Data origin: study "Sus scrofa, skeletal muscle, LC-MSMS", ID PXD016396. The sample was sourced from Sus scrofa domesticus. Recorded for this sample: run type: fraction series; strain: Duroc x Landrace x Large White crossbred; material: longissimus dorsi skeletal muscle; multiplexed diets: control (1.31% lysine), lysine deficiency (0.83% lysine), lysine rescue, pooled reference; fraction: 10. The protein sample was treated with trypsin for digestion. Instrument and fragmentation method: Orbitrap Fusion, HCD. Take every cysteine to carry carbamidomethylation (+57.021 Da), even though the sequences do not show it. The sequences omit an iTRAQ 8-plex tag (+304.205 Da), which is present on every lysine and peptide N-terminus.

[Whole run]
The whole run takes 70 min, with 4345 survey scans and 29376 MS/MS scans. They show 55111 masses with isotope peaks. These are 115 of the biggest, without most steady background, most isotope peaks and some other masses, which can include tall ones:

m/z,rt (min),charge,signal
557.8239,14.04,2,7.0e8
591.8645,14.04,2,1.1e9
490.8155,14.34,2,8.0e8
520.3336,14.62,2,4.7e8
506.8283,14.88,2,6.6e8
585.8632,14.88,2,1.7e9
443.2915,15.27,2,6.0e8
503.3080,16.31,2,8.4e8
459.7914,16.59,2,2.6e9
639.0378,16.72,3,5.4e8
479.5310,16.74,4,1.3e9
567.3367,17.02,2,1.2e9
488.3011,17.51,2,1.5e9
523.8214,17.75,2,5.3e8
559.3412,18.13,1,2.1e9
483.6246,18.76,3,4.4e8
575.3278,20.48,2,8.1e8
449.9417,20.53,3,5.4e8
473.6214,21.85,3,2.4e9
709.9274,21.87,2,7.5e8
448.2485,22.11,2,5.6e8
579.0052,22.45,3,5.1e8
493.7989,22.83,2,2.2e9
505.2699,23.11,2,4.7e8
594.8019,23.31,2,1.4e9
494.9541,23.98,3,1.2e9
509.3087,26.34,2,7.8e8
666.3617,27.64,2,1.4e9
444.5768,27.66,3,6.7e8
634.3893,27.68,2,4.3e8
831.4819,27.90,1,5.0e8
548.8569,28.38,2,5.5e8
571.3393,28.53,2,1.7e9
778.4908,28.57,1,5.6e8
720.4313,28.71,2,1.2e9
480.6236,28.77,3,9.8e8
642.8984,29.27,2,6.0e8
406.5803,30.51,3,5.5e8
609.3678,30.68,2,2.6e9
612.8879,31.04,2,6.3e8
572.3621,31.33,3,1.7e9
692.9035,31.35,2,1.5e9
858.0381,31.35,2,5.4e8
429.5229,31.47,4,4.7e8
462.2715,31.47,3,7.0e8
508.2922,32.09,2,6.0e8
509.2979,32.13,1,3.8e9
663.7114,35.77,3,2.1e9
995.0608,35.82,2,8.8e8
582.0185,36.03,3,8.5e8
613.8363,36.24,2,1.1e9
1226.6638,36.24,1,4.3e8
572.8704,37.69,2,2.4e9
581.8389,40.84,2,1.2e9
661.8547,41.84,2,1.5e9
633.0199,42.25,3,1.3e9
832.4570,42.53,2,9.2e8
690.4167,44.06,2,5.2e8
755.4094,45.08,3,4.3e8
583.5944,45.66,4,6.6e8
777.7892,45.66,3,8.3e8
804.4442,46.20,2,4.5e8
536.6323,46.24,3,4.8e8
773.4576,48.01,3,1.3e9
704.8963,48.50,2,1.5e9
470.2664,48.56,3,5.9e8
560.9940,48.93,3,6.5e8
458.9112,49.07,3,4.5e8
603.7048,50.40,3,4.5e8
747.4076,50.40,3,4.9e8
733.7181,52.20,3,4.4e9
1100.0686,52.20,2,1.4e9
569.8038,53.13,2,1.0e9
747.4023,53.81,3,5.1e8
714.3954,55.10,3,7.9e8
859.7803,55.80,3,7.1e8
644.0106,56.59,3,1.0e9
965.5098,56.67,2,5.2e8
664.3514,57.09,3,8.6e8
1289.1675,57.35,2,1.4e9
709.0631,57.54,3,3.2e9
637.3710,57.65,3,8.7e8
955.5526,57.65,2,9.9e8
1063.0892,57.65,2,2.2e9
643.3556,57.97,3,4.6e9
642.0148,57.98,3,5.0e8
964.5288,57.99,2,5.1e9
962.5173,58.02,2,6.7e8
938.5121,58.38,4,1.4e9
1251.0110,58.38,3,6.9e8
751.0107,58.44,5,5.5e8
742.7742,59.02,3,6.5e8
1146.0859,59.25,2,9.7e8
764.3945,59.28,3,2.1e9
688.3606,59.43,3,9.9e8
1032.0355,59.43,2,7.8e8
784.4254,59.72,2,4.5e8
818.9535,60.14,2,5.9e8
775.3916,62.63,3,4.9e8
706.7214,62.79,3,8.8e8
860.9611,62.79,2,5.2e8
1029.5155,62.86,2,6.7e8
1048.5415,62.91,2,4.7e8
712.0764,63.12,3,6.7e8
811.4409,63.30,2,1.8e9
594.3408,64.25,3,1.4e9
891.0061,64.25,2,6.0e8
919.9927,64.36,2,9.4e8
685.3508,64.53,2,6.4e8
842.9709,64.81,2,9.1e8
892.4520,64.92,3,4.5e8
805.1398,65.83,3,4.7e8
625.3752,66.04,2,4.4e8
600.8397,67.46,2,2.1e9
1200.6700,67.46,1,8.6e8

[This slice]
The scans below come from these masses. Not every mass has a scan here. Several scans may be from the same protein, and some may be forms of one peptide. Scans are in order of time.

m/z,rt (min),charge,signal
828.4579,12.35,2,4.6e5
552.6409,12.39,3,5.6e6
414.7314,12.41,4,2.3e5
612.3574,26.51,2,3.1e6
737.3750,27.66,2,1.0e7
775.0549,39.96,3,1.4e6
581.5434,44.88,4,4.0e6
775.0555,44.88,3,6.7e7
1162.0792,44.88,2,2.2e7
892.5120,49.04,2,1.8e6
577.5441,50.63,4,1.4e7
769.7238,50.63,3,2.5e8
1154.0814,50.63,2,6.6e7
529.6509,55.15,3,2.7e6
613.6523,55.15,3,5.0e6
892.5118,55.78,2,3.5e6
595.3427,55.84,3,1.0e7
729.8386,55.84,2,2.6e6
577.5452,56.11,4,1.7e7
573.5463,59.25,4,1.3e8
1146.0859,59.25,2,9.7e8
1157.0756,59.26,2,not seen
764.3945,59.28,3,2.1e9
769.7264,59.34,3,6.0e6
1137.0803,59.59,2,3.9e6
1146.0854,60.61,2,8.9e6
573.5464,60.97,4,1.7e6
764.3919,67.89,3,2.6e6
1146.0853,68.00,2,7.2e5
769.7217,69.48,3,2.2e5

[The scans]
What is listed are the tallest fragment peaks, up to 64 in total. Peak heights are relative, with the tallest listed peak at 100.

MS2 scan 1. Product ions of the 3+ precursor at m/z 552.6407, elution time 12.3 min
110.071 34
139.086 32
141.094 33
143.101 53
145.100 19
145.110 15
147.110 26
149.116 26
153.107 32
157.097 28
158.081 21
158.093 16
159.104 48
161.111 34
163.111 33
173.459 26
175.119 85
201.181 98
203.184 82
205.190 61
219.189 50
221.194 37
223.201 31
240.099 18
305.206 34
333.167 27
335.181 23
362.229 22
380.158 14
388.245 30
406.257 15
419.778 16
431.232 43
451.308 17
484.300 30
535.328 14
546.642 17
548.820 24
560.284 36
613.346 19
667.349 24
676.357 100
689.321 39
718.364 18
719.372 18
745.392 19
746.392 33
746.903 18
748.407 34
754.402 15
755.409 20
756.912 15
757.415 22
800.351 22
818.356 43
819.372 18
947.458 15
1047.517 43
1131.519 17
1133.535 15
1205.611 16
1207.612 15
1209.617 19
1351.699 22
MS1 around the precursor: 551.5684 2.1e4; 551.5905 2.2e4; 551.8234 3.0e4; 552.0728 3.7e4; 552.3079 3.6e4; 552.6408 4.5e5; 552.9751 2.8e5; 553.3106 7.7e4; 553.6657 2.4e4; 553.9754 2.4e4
Annotation:
175.119 y1
431.232 y3
560.284 y4
689.321 y5
818.356 y6
406.257 b1
419.778 b2++
484.300 b3++
548.820 b4++
613.346 b5++
158.093 y1-NH3
800.351 y6-H2O
546.642 precursor-H2O+++
Likeliest peptide: TKEEEQQR - very strong
Protein: Myosin-1 (MYH1, Q9TV61)

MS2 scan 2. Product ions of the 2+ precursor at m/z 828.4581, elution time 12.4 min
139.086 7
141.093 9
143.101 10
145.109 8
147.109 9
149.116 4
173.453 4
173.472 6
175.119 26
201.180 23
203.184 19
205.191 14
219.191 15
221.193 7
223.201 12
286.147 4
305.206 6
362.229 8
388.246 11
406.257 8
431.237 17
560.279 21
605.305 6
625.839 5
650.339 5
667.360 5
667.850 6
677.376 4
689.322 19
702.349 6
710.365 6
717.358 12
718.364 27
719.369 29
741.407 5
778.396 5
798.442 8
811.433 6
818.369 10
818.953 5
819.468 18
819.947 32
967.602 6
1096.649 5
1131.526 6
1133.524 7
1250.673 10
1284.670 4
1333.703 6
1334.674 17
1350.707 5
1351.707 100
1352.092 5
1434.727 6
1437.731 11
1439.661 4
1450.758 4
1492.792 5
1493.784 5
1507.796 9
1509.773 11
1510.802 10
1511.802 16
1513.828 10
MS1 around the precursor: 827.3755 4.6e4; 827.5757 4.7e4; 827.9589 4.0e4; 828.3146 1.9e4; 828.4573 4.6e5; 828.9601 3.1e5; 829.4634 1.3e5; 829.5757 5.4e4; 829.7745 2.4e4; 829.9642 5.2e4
Same neutral mass as scan 1, in a different charge state and at about the same time. Shared peaks include scan 1's b1, y1, y3, y4, y5 and y6.
Annotation:
175.119 y1
431.237 y3
560.279 y4
689.322 y5
818.369 y6
1250.673 y7
625.839 y7++
406.257 b1
967.602 b3
1096.649 b4
677.376 b6++
741.407 b7++
286.147 y2-NH3
819.468 precursor-H2O++
819.947 precursor-NH3++
Likeliest peptide: TKEEEQQR - very strong
Protein: Myosin-1 (MYH1, Q9TV61)

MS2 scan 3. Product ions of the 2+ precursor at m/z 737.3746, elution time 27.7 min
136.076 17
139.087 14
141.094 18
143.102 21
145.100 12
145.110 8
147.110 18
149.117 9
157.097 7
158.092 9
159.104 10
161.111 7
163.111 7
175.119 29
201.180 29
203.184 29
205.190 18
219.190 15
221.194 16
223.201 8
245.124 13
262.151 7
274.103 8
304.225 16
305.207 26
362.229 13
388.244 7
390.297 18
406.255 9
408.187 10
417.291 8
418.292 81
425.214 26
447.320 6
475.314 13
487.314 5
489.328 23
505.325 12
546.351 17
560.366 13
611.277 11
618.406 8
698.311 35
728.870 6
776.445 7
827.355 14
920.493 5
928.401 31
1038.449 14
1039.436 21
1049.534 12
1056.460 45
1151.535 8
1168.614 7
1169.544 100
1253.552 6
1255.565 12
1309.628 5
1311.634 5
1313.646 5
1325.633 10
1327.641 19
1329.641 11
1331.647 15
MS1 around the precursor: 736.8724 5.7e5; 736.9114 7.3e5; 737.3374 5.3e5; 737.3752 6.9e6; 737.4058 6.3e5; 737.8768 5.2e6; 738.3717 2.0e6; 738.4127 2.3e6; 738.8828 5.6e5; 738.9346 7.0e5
Annotation:
175.119 y1
262.151 y2
425.214 y3
611.277 y5
698.311 y6
827.355 y7
928.401 y8
1056.460 y9
418.292 b1
546.351 b2
776.445 b4
920.493 b6
1049.534 b7
158.092 y1-NH3
245.124 y2-NH3
408.187 y3-NH3
1038.449 y9-H2O
1039.436 y9-NH3
390.297 a1
728.870 precursor-NH3++
274.103 ESG internal
136.076 immonium Y
Likeliest peptide: LQTESGEYSR - very strong
Protein: Myosin-1 (MYH1, Q9TV61)

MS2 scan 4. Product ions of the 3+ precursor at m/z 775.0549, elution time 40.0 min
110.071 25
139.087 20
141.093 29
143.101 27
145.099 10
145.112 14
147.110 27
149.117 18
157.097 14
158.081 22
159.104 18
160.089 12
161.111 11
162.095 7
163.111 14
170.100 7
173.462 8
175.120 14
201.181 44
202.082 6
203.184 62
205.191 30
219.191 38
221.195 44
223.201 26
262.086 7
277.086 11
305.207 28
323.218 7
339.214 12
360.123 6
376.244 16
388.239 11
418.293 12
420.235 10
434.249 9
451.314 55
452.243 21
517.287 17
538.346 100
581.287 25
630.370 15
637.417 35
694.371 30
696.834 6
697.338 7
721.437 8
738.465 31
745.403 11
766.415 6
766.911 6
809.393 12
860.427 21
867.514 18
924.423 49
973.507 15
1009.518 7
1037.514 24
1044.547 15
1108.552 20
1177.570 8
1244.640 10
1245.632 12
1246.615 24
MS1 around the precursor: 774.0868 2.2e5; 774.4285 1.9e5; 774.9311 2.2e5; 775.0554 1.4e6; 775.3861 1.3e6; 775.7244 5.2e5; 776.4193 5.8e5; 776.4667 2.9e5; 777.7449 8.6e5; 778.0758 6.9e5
Annotation:
451.314 y1
538.346 y2
637.417 y3
738.465 y4
867.514 y5
434.249 y5++
452.243 b1
581.287 b2
694.371 b3
809.393 b4
924.423 b5
1037.514 b6
1108.552 b7
721.437 y4-NH3
517.287 b2-CH4SO
630.370 b3-CH4SO
745.403 b4-CH4SO
860.427 b5-CH4SO
973.507 b6-CH4SO
1044.547 b7-CH4SO
1177.570 b8-H2O
1009.518 a6
Likeliest peptide: M[Oxidation]EIDDLASNM[Oxidation]ETVSK - very strong
Protein: Myosin-1 (MYH1, Q9TV61) (or a close relative)

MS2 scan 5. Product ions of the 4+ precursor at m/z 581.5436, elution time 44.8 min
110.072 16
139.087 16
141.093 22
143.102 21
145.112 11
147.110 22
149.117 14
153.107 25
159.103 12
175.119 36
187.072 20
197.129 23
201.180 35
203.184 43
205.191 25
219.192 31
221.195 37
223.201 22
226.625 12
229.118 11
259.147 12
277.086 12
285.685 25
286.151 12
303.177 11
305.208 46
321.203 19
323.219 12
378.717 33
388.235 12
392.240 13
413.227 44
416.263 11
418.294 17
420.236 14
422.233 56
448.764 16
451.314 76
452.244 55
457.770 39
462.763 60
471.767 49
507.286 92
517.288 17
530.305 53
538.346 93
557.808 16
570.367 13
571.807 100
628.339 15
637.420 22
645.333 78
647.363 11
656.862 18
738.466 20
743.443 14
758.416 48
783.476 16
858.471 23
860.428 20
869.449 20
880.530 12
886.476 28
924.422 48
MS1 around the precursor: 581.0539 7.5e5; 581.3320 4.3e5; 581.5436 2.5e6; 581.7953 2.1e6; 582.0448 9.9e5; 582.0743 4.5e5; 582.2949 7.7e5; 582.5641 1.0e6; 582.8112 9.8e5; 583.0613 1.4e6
Same neutral mass as scan 4, at another charge, but 5 min later. The peaks in common include that scan's b1, b5, y1, y2, y3 and y4.
Annotation:
451.314 y1
538.346 y2
637.420 y3
738.466 y4
452.244 b1
924.422 b5
517.288 b2-CH4SO
860.428 b5-CH4SO
Likeliest peptide: M[Oxidation]EIDDLASNM[Oxidation]ETVSK - strong
Protein: Myosin-1 (MYH1, Q9TV61) (or a close relative)

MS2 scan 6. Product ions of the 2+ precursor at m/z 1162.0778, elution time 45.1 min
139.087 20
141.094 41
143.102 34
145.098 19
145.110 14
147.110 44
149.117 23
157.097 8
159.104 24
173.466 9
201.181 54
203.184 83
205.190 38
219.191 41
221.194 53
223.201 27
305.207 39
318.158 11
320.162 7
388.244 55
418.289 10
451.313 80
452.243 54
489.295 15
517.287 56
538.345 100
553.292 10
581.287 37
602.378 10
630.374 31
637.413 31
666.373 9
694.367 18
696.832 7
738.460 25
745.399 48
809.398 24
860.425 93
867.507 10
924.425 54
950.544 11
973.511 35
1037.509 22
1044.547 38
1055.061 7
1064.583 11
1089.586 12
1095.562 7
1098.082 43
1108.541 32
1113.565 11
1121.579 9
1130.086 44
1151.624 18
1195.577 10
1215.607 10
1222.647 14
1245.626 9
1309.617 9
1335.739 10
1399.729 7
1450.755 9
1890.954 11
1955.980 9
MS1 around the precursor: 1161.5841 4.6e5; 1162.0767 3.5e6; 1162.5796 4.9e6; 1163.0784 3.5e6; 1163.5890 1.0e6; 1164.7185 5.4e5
Same neutral mass as scan 4, in a different charge state, but 5 min later. Recurring here: scan 4's b5, b6, b7, y1, y2, y3, y4 and y5.
Annotation:
451.313 y1
538.345 y2
637.413 y3
738.460 y4
867.507 y5
1215.607 y8
1399.729 y10
452.243 b1
581.287 b2
694.367 b3
809.398 b4
924.425 b5
1037.509 b6
1108.541 b7
1195.577 b8
1309.617 b9
950.544 y6-CH4SO
1064.583 y7-CH4SO
1222.647 y9-CH4SO
1335.739 y10-CH4SO
1450.755 y11-CH4SO
517.287 b2-CH4SO
630.374 b3-CH4SO
745.399 b4-CH4SO
860.425 b5-CH4SO
973.511 b6-CH4SO
1044.547 b7-CH4SO
553.292 a2
666.373 a3
Likeliest peptide: M[Oxidation]EIDDLASNM[Oxidation]ETVSK - very strong
Protein: Myosin-1 (MYH1, Q9TV61) (or a close relative)

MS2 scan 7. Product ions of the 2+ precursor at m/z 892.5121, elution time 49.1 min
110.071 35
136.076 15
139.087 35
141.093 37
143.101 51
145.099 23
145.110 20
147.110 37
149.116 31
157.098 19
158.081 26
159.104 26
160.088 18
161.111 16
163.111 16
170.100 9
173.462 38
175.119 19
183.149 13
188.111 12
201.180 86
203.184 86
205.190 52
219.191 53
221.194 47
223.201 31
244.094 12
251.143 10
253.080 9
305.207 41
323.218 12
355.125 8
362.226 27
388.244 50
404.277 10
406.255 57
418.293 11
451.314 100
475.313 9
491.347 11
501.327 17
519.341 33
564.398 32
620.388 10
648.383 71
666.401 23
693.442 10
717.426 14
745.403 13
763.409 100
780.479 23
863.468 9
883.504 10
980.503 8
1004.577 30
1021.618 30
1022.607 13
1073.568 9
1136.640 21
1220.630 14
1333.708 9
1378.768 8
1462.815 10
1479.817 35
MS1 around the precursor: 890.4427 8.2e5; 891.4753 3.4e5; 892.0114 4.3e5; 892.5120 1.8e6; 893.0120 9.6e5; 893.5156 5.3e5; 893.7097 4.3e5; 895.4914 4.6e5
Annotation:
451.314 y1
564.398 y2
693.442 y3
780.479 y4
1021.618 y6
1136.640 y7
1378.768 y9
406.255 b1
519.341 b2
648.383 b3
763.409 b4
1220.630 b8
1333.708 b9
1004.577 y6-NH3
501.327 b2-H2O
745.403 b4-H2O
1073.568 b7-H2O
491.347 a2
620.388 a3
883.504 precursor-H2O++
Likeliest peptide: TLEDQLSELK - very strong
Protein: Myosin-1 (MYH1, Q9TV61) (or a close relative)

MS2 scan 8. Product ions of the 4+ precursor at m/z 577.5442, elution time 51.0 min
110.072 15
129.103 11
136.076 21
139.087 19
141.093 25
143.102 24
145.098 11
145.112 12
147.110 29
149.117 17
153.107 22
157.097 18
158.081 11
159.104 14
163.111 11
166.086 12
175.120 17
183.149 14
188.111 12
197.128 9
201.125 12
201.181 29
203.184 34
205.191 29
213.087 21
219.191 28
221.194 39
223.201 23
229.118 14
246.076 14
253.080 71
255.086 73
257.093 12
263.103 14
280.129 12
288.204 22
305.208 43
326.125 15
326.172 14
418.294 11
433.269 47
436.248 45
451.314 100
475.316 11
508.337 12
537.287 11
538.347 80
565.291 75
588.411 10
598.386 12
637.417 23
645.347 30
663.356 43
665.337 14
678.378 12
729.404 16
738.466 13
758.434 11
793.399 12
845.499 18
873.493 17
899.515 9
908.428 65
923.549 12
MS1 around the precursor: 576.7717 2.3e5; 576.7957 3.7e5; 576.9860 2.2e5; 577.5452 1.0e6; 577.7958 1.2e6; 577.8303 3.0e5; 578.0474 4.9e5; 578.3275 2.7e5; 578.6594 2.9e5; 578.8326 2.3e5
Compared with scan 6, the neutral mass is about 15.99 Da lighter. Recurring here: that scan's y1, y2, y3 and y4. Shifted by that mass: scan 6's b1 to 436.248, b2 to 565.291, b3 to 678.378, b4 to 793.399, b5 to 908.428.
Annotation:
451.314 y1
538.347 y2
637.417 y3
738.466 y4
436.248 b1
565.291 b2
678.378 b3
793.399 b4
908.428 b5
537.287 a2
Likeliest peptide: MEIDDLASNM[Oxidation]ETVSK - very strong
Protein: Myosin-1 (MYH1, Q9TV61) (or a close relative)

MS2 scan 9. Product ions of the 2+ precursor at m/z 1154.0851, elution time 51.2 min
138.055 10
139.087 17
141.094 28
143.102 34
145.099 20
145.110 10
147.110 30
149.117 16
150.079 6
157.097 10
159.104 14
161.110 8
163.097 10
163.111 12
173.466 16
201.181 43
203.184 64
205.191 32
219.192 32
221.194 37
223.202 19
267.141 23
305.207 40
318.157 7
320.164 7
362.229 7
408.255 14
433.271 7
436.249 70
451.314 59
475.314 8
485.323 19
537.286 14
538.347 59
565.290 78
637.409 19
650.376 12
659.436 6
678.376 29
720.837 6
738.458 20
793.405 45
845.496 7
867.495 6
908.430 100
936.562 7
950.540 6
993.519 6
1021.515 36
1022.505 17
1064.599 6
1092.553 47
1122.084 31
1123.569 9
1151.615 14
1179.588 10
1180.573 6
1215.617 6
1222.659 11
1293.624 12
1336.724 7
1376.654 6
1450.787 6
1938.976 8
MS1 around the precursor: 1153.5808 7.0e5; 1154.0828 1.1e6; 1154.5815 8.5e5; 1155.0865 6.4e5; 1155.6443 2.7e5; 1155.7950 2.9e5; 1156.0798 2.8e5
The same neutral mass as scan 8, in a different charge state and at about the same time. Shared peaks include that scan's b2, b3, b4, b5, y1, y2, y3 and y4.
Annotation:
451.314 y1
538.347 y2
637.409 y3
738.458 y4
867.495 y5
1215.617 y8
436.249 b1
565.290 b2
678.376 b3
793.405 b4
908.430 b5
1021.515 b6
1092.553 b7
1179.588 b8
1293.624 b9
950.540 y6-CH4SO
1151.615 y8-CH4SO
1222.659 y9-CH4SO
1376.654 b10-CH4SO
408.255 a1
650.376 a3
993.519 a6
1122.084 precursor-CH4SO++
Likeliest peptide: MEIDDLASNM[Oxidation]ETVSK - very strong
Protein: Myosin-1 (MYH1, Q9TV61) (or a close relative)

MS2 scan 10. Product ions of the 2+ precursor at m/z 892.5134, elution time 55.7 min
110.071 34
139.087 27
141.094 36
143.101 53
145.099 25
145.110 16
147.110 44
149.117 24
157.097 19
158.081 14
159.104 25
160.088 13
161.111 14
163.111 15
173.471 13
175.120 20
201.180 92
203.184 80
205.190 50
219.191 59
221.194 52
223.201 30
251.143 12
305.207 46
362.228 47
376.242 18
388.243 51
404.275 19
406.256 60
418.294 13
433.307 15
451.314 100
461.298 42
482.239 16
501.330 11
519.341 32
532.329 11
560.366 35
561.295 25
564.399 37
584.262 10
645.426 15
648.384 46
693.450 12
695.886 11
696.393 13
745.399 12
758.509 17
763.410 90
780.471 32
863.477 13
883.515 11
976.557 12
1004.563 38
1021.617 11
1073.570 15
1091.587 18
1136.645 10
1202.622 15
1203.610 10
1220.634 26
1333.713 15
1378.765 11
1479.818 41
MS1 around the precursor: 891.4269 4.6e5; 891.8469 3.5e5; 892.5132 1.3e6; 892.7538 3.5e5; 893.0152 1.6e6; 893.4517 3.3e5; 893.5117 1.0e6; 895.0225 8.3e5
Same precursor as scan 7, but 7 min later. Recurring here: scan 7's b9, y1, y2, y3, y4, y6, y7 and y9.
Annotation:
451.314 y1
564.399 y2
693.450 y3
780.471 y4
1021.617 y6
1136.645 y7
1378.765 y9
406.256 b1
519.341 b2
648.384 b3
763.410 b4
1004.563 b6
1091.587 b7
1220.634 b8
1333.713 b9
433.307 y1-H2O
501.330 b2-H2O
745.399 b4-H2O
1073.570 b7-H2O
1202.622 b8-H2O
1203.610 b8-NH3
976.557 a6
883.515 precursor-H2O++
Likeliest peptide: TLEDQLSELK - very strong
Protein: Myosin-1 (MYH1, Q9TV61) (or a close relative)

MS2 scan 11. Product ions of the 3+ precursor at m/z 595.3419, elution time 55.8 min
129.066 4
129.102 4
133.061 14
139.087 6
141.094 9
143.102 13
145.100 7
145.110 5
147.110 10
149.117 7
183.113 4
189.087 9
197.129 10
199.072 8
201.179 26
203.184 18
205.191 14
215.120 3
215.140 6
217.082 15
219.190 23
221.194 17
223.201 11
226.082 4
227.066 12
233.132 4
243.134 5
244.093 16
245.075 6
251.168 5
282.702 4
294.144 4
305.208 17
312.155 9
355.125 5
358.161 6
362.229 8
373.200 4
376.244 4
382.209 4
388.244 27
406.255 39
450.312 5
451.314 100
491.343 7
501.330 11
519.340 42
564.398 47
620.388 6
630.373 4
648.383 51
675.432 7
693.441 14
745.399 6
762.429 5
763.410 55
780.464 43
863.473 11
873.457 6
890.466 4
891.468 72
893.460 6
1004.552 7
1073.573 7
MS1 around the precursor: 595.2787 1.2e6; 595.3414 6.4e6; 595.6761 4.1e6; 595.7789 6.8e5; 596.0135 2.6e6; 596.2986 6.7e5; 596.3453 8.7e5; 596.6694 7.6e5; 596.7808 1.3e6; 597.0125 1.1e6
Same neutral mass as scan 7, at another charge, but 7 min later. Shared peaks include scan 7's b1, b2, b3, b4, y1, y2, y3 and y4.
Annotation:
451.314 y1
564.398 y2
282.702 y2++
693.441 y3
780.464 y4
406.255 b1
519.340 b2
648.383 b3
763.410 b4
891.468 b5
1004.552 b6
675.432 y3-H2O
501.330 b2-H2O
630.373 b3-H2O
745.399 b4-H2O
873.457 b5-H2O
1073.573 b7-H2O
491.343 a2
620.388 a3
863.473 a5
189.087 SE-CO internal
199.072 SE-H2O internal
215.140 LE-CO internal
217.082 SE internal
227.066 ED-H2O internal
243.134 LE internal
244.093 DQ internal
245.075 ED internal
358.161 LED internal
305.208 cleaved tag
Likeliest peptide: TLEDQLSELK - very strong
Protein: Myosin-1 (MYH1, Q9TV61) (or a close relative)

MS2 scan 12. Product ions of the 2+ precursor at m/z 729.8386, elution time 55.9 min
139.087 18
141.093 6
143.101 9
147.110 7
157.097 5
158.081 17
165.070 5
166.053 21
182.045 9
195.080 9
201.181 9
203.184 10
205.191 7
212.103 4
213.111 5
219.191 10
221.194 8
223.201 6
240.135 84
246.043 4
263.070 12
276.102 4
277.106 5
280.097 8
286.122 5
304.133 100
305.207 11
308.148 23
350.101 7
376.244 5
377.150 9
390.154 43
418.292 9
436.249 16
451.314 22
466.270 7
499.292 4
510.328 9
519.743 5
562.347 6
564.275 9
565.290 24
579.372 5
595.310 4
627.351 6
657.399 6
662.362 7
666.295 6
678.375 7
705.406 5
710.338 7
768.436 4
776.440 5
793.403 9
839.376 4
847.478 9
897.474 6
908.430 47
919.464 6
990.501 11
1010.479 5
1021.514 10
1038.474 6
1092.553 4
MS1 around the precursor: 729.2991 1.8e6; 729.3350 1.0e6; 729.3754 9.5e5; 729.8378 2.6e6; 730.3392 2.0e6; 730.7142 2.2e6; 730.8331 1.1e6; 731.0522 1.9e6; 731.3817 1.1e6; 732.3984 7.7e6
Against scan 8, the neutral mass is about 848.49 Da lighter. The peaks in common include that scan's b1, b2, b3, b4 and b5.
Annotation:
166.053 y1
280.097 y2
436.249 b1
565.290 b2
678.375 b3
793.403 b4
908.430 b5
1021.514 b6
1092.553 b7
263.070 y2-NH3
350.101 y3-NH3
Likeliest peptide: MEIDDLASNM[Oxidation] - very strong
Protein: Myosin-1 (MYH1, Q9TV61) (or a close relative)

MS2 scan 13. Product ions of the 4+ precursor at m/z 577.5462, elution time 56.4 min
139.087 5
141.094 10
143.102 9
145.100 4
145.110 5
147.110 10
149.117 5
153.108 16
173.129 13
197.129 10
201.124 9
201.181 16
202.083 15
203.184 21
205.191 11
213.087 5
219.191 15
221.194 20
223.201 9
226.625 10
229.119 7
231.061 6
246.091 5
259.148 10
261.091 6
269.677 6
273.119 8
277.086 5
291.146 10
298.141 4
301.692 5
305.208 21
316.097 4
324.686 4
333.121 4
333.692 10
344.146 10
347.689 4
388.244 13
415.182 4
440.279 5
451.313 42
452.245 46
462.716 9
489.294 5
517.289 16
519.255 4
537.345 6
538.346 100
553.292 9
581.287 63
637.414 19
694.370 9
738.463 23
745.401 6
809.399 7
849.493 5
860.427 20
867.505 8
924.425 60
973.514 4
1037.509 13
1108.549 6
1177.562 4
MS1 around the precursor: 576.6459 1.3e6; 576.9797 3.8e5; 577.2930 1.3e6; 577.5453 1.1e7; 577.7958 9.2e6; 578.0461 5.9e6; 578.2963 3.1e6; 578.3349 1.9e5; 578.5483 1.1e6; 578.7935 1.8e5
Same neutral mass as scan 9, in a different charge state, but 5 min later. A modification may sit on another residue here, which would move the fragments between the two sites. The peaks in common include that scan's y1, y2, y3, y4 and y5.
Annotation:
451.313 y1
538.346 y2
269.677 y2++
637.414 y3
738.463 y4
867.505 y5
452.245 b1
581.287 b2
694.370 b3
809.399 b4
924.425 b5
1037.509 b6
1108.549 b7
849.493 y5-H2O
517.289 b2-CH4SO
745.401 b4-CH4SO
860.427 b5-CH4SO
973.514 b6-CH4SO
1177.562 b8-H2O
553.292 a2
173.129 TV-CO internal
201.124 TV internal
202.083 SN internal
229.119 ID internal
231.061 DD internal
246.091 NM internal
261.091 ME internal
273.119 ASN internal
333.121 SNM internal
344.146 IDD internal
415.182 DDLA internal
Likeliest peptide: M[Oxidation]EIDDLASNMETVSK - very strong
Protein: Myosin-1 (MYH1, Q9TV61) (or a close relative)

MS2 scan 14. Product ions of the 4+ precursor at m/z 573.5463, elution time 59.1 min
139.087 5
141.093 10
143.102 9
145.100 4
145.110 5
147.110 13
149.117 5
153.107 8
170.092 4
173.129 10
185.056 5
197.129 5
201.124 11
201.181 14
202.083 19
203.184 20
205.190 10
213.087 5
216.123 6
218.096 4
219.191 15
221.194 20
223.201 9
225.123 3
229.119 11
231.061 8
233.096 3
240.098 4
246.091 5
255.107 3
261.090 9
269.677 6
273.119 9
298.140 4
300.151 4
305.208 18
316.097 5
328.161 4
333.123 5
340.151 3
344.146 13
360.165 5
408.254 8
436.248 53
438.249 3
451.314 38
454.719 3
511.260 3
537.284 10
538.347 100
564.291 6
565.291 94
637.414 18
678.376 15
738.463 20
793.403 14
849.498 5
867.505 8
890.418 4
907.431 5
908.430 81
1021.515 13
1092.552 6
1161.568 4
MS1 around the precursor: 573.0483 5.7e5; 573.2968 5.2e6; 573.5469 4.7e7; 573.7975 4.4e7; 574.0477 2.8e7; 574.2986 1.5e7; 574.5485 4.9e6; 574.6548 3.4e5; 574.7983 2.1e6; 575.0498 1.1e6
Compared with scan 8, the neutral mass is about 15.99 Da lighter. Recurring here: scan 8's b2, b3, b4, b5, y1, y2, y3 and y4.
Annotation:
451.314 y1
538.347 y2
269.677 y2++
637.414 y3
738.463 y4
867.505 y5
436.248 b1
565.291 b2
678.376 b3
793.403 b4
908.430 b5
1021.515 b6
1092.552 b7
849.498 y5-H2O
890.418 b5-H2O
1161.568 b8-H2O
408.254 a1
173.129 TV-CO internal
201.124 TV internal
202.083 SN internal
218.096 NM-CO internal
229.119 ID internal
231.061 DD internal
233.096 ME-CO internal
246.091 NM internal
255.107 ASN-H2O internal
261.090 ME internal
273.119 ASN internal
333.123 SNM internal
Likeliest peptide: MEIDDLASNMETVSK - very strong
Protein: Myosin-1 (MYH1, Q9TV61) (or a close relative)

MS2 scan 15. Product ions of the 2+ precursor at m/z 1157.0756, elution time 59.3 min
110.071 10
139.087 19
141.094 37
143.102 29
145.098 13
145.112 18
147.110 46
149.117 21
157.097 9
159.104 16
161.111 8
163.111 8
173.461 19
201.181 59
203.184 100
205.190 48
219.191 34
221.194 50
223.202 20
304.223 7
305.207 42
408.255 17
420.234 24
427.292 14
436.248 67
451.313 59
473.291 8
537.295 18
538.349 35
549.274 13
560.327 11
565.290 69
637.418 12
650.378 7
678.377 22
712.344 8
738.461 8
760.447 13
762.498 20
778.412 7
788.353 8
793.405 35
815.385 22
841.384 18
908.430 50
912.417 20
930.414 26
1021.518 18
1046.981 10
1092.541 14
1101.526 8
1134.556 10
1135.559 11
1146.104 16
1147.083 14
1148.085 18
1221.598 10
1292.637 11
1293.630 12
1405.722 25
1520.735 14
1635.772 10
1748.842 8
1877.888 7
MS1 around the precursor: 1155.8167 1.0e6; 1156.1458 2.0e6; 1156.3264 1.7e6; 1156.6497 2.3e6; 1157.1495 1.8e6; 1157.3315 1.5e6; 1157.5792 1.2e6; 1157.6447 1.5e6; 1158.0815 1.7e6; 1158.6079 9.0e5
Relative to scan 14, this peptide measures about 21.98 Da heavier. Shared peaks include that scan's b4, b5, b6, b7, y1, y2, y3 and y4.
Annotation:
451.313 y1
538.349 y2
637.418 y3
738.461 y4
1134.556 y7
1221.598 y8
1292.637 y9
1405.722 y10
1520.735 y11
1635.772 y12
1748.842 y13
1877.888 y14
436.248 b1
565.290 b2
678.377 b3
793.405 b4
908.430 b5
1021.518 b6
1092.541 b7
1293.630 b9
408.255 a1
537.295 a2
650.378 a3
1148.085 precursor-H2O++
1135.559 y7 iso1
Likeliest peptide: MEIDDLASNMETVSK with a sodium ion in place of a proton (+21.982 Da) (unlocalised) - strong
Protein: Myosin-1 (MYH1, Q9TV61) (or a close relative)

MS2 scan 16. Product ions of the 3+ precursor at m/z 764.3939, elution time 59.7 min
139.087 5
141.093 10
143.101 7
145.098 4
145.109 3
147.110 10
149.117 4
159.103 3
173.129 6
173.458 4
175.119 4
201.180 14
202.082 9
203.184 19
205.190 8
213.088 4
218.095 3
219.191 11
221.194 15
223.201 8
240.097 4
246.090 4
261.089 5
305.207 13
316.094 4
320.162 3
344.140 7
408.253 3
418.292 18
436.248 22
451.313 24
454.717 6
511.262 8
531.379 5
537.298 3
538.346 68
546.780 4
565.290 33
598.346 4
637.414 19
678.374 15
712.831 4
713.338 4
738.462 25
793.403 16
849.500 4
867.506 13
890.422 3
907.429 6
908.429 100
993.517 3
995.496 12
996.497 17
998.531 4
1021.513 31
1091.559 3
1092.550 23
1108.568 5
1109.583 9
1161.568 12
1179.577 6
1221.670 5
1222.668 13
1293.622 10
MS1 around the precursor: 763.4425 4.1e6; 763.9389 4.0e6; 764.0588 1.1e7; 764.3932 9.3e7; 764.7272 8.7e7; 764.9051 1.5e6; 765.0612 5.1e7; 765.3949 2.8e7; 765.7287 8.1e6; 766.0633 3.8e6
The same neutral mass as scan 14, at another charge. Recurring here: that scan's b5, b6, b7, y1, y2, y3, y4 and y5.
Annotation:
451.313 y1
538.346 y2
637.414 y3
738.462 y4
867.506 y5
998.531 y6
436.248 b1
565.290 b2
678.374 b3
793.403 b4
908.429 b5
1021.513 b6
1092.550 b7
1179.577 b8
1293.622 b9
849.500 y5-H2O
890.422 b5-H2O
1161.568 b8-H2O
408.253 a1
537.298 a2
993.517 a6
202.082 SN internal
218.095 NM-CO internal
246.090 NM internal
261.089 ME internal
344.140 IDD internal
Likeliest peptide: MEIDDLASNMETVSK - very strong
Protein: Myosin-1 (MYH1, Q9TV61) (or a close relative)

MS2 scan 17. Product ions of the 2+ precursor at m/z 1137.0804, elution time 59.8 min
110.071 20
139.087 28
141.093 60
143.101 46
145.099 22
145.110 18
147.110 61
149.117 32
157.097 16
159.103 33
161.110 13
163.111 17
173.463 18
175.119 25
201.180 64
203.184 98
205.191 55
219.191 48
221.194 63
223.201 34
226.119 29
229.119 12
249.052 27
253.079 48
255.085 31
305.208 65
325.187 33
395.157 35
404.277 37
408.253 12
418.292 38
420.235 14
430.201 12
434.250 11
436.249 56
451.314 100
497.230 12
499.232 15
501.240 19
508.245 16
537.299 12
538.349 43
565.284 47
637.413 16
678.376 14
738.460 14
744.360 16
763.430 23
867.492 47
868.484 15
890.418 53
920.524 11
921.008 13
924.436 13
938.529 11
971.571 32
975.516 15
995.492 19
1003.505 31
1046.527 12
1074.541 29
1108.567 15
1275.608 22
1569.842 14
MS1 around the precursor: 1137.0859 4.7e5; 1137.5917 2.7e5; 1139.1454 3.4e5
Annotation:
451.314 y1
538.349 y2
637.413 y3
738.460 y4
867.492 y5
436.249 b1
565.284 b2
678.376 b3
890.418 b5
1003.505 b6
1074.541 b7
1275.608 b9
408.253 a1
537.299 a2
305.208 cleaved tag
Likeliest peptide: MEIDD[Dehydrated]LASNMETVSK - weak / MEID[Dehydrated]DLASNMETVSK - weak
Localization is not certain.
Protein: Myosin-1 (MYH1, Q9TV61) (or a close relative)

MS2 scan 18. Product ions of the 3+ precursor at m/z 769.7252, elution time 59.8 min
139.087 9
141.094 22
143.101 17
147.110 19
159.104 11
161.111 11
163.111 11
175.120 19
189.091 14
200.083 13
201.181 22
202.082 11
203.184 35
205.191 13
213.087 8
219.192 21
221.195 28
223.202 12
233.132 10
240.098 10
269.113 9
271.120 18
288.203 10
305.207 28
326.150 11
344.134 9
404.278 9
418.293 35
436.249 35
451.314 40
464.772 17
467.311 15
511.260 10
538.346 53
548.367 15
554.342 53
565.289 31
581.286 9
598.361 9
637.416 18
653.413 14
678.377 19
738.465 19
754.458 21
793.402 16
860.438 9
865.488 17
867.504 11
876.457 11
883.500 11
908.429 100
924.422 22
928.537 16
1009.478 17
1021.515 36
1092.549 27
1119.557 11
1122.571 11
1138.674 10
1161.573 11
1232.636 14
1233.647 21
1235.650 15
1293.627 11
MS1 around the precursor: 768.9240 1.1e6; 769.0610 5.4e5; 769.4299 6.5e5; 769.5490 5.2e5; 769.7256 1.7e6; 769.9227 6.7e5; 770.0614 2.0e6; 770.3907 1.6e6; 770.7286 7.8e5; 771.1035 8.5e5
Same neutral mass as scan 9, in a different charge state, but 9 min later. Shared peaks include scan 9's b6, b7, b9, y1, y2, y3, y4 and y5.
Annotation:
451.314 y1
538.346 y2
637.416 y3
738.465 y4
867.504 y5
436.249 b1
565.289 b2
678.377 b3
793.402 b4
908.429 b5
1021.515 b6
1092.549 b7
1293.627 b9
1161.573 b8-H2O
Likeliest peptide: MEIDDLASNM[Oxidation]ETVSK - very strong
Protein: Myosin-1 (MYH1, Q9TV61) (or a close relative)

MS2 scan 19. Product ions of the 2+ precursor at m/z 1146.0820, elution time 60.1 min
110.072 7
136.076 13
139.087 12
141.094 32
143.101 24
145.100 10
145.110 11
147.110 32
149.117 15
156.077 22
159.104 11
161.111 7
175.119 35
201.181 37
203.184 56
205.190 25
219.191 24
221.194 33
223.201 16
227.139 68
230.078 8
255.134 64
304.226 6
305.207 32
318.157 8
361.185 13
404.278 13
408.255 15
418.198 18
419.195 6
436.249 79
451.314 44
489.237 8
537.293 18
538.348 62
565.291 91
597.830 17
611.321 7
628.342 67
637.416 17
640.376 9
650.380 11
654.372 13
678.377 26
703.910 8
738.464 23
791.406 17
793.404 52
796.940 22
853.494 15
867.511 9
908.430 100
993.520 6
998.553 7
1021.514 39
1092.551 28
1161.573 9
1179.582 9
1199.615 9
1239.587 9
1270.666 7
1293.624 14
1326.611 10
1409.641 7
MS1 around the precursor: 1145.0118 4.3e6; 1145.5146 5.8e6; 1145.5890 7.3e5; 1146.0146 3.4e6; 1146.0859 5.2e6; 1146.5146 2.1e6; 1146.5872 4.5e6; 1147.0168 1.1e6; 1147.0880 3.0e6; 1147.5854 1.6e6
The same neutral mass as scan 14, at another charge. Recurring here: scan 14's b5, b6, b7, y1, y2, y3, y4 and y5.
Annotation:
451.314 y1
538.348 y2
637.416 y3
738.464 y4
867.511 y5
998.553 y6
1199.615 y8
1270.666 y9
436.249 b1
565.291 b2
678.377 b3
793.404 b4
908.430 b5
1021.514 b6
1092.551 b7
1179.582 b8
1293.624 b9
1161.573 b8-H2O
408.255 a1
537.293 a2
650.380 a3
993.520 a6
Likeliest peptide: MEIDDLASNMETVSK - very strong
Protein: Myosin-1 (MYH1, Q9TV61) (or a close relative)

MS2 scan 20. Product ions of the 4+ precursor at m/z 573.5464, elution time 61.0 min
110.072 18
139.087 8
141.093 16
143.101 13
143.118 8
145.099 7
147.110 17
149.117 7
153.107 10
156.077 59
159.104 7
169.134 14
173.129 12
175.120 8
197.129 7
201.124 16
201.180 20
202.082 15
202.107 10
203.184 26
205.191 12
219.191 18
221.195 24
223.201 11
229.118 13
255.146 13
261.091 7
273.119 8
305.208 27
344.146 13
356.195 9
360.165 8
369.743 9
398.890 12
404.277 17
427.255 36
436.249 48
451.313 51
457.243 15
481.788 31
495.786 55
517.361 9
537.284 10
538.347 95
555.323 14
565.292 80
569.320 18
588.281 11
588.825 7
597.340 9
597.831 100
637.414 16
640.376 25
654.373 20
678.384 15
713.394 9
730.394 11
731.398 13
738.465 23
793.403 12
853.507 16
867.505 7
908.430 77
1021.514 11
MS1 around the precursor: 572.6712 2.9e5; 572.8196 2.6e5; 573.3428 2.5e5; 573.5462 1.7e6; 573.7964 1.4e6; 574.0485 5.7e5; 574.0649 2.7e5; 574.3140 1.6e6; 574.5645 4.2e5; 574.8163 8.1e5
Same precursor as scan 14, but 2 min later. Shared peaks include scan 14's b4, b5, b6, y1, y2, y3, y4 and y5.
Annotation:
451.313 y1
538.347 y2
637.414 y3
738.465 y4
867.505 y5
436.249 b1
565.292 b2
678.384 b3
793.403 b4
908.430 b5
1021.514 b6
273.119 ASN internal
344.146 IDD internal
Likeliest peptide: MEIDDLASNMETVSK - very strong
Protein: Myosin-1 (MYH1, Q9TV61) (or a close relative)

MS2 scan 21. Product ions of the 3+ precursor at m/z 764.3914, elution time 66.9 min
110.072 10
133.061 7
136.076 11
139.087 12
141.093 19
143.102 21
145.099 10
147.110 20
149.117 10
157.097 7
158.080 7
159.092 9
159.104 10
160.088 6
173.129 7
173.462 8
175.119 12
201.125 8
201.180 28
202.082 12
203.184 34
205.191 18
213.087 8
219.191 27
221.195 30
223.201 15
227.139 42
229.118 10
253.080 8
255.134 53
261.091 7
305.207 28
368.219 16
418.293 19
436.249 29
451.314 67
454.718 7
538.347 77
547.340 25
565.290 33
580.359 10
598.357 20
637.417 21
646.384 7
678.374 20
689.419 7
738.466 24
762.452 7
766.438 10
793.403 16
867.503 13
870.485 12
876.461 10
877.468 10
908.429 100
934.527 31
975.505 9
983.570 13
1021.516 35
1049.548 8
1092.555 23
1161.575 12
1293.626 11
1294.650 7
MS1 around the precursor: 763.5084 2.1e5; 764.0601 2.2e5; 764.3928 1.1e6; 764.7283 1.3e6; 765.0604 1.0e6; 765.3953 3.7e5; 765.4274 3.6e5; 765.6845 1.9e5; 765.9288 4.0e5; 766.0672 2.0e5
The same neutral mass as scan 19, in a different charge state, but 7 min later. Shared peaks include that scan's b6, b7, b9, y1, y2, y3, y4 and y5.
Annotation:
451.314 y1
538.347 y2
637.417 y3
738.466 y4
867.503 y5
436.249 b1
565.290 b2
678.374 b3
793.403 b4
908.429 b5
1021.516 b6
1092.555 b7
1293.626 b9
1161.575 b8-H2O
Likeliest peptide: MEIDDLASNMETVSK - very strong
Protein: Myosin-1 (MYH1, Q9TV61) (or a close relative)

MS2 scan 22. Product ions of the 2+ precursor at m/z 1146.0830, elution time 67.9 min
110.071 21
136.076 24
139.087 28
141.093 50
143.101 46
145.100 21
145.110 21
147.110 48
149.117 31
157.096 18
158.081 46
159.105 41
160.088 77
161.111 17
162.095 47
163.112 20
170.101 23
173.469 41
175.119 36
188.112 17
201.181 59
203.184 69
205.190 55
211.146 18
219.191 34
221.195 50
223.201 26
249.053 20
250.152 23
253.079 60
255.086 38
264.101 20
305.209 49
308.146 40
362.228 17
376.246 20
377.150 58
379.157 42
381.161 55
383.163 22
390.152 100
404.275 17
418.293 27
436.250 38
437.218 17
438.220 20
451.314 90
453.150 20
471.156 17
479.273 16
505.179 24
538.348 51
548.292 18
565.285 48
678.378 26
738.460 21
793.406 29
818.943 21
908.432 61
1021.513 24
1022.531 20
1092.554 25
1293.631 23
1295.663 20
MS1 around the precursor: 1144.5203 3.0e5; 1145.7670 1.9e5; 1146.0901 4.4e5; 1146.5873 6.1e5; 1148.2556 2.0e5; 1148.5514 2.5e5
Same neutral mass as scan 21, at another charge. The peaks in common include scan 21's b4, b5, b6, b7, b9, y1, y2 and y4.
Annotation:
451.314 y1
538.348 y2
738.460 y4
436.250 b1
565.285 b2
678.378 b3
793.406 b4
908.432 b5
1021.513 b6
1092.554 b7
1293.631 b9
548.292 y7-NH3++
305.209 cleaved tag
Likeliest peptide: MEIDDLASNMETVSK - very strong
Protein: Myosin-1 (MYH1, Q9TV61) (or a close relative)

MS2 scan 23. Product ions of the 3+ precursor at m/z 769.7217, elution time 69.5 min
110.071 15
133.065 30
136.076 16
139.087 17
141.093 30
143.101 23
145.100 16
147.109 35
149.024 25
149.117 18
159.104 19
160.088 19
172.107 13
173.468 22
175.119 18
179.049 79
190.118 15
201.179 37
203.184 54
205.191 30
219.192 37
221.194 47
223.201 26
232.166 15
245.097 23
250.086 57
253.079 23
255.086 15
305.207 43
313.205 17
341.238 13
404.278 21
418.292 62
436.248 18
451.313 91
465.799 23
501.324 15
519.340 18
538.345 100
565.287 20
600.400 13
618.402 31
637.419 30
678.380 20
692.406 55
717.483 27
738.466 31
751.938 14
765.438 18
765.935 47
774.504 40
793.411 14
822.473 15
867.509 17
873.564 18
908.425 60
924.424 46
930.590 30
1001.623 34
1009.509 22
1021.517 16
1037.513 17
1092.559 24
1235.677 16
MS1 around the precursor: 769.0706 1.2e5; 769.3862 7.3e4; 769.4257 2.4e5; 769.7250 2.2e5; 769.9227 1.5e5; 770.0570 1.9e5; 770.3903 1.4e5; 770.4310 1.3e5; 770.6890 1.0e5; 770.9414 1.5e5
The same neutral mass as scan 8, at another charge, but 18 min later. Shared peaks include scan 8's b2, b3, b4, b5, y1, y2, y3 and y4.
Annotation:
451.313 y1
538.345 y2
637.419 y3
738.466 y4
867.509 y5
436.248 b1
565.287 b2
678.380 b3
793.411 b4
908.425 b5
1021.517 b6
1092.559 b7
Likeliest peptide: MEIDDLASNM[Oxidation]ETVSK - very strong
Protein: Myosin-1 (MYH1, Q9TV61) (or a close relative)

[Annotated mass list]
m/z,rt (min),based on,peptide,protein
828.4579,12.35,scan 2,TKEEEQQR,MYH1
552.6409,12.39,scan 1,TKEEEQQR,MYH1
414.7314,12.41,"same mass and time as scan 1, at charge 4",TKEEEQQR,MYH1
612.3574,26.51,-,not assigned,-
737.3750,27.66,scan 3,LQTESGEYSR,MYH1
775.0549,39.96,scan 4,M[Oxidation]EIDDLASNM[Oxidation]ETVSK,MYH1 (or a close relative)
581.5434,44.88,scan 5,M[Oxidation]EIDDLASNM[Oxidation]ETVSK,MYH1 (or a close relative)
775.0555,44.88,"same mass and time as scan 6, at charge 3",M[Oxidation]EIDDLASNM[Oxidation]ETVSK,MYH1 (or a close relative)
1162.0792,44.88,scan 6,M[Oxidation]EIDDLASNM[Oxidation]ETVSK,MYH1 (or a close relative)
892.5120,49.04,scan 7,TLEDQLSELK,MYH1 (or a close relative)
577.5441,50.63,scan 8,MEIDDLASNM[Oxidation]ETVSK,MYH1 (or a close relative)
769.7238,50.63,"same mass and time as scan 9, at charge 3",MEIDDLASNM[Oxidation]ETVSK,MYH1 (or a close relative)
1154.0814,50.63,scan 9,MEIDDLASNM[Oxidation]ETVSK,MYH1 (or a close relative)
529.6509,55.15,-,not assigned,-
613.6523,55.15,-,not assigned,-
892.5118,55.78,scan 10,TLEDQLSELK,MYH1 (or a close relative)
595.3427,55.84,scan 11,TLEDQLSELK,MYH1 (or a close relative)
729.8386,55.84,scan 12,MEIDDLASNM[Oxidation],MYH1 (or a close relative)
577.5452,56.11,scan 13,M[Oxidation]EIDDLASNMETVSK,MYH1 (or a close relative)
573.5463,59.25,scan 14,MEIDDLASNMETVSK,MYH1 (or a close relative)
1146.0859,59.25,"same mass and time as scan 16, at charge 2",MEIDDLASNMETVSK,MYH1 (or a close relative)
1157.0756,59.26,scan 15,"MEIDDLASNMETVSK plus a sodium ion in place of a proton (+21.982 Da), site not determined",MYH1 (or a close relative)
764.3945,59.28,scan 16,MEIDDLASNMETVSK,MYH1 (or a close relative)
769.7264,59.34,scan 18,MEIDDLASNM[Oxidation]ETVSK,MYH1 (or a close relative)
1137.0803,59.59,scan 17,MEIDD[Dehydrated]LASNMETVSK (site uncertain),MYH1 (or a close relative)
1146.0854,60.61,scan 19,MEIDDLASNMETVSK,MYH1 (or a close relative)
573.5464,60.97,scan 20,MEIDDLASNMETVSK,MYH1 (or a close relative)
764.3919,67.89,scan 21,MEIDDLASNMETVSK,MYH1 (or a close relative)
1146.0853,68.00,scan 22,MEIDDLASNMETVSK,MYH1 (or a close relative)
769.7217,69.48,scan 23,MEIDDLASNM[Oxidation]ETVSK,MYH1 (or a close relative)

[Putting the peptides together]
- Scans 1, 2, 3, 4, 5, 6, 7, 8, 9, 10, 11, 12, 13, 14, 15, 16, 17, 18, 19, 20, 21, 22 and 23: 5 peptides of Myosin-1 (MYH1, Q9TV61). These scans cover residues 1230-1244, 1255-1272 and 1284-1293 of its 1939 residues. 3 of the peptides could also come from a close relative.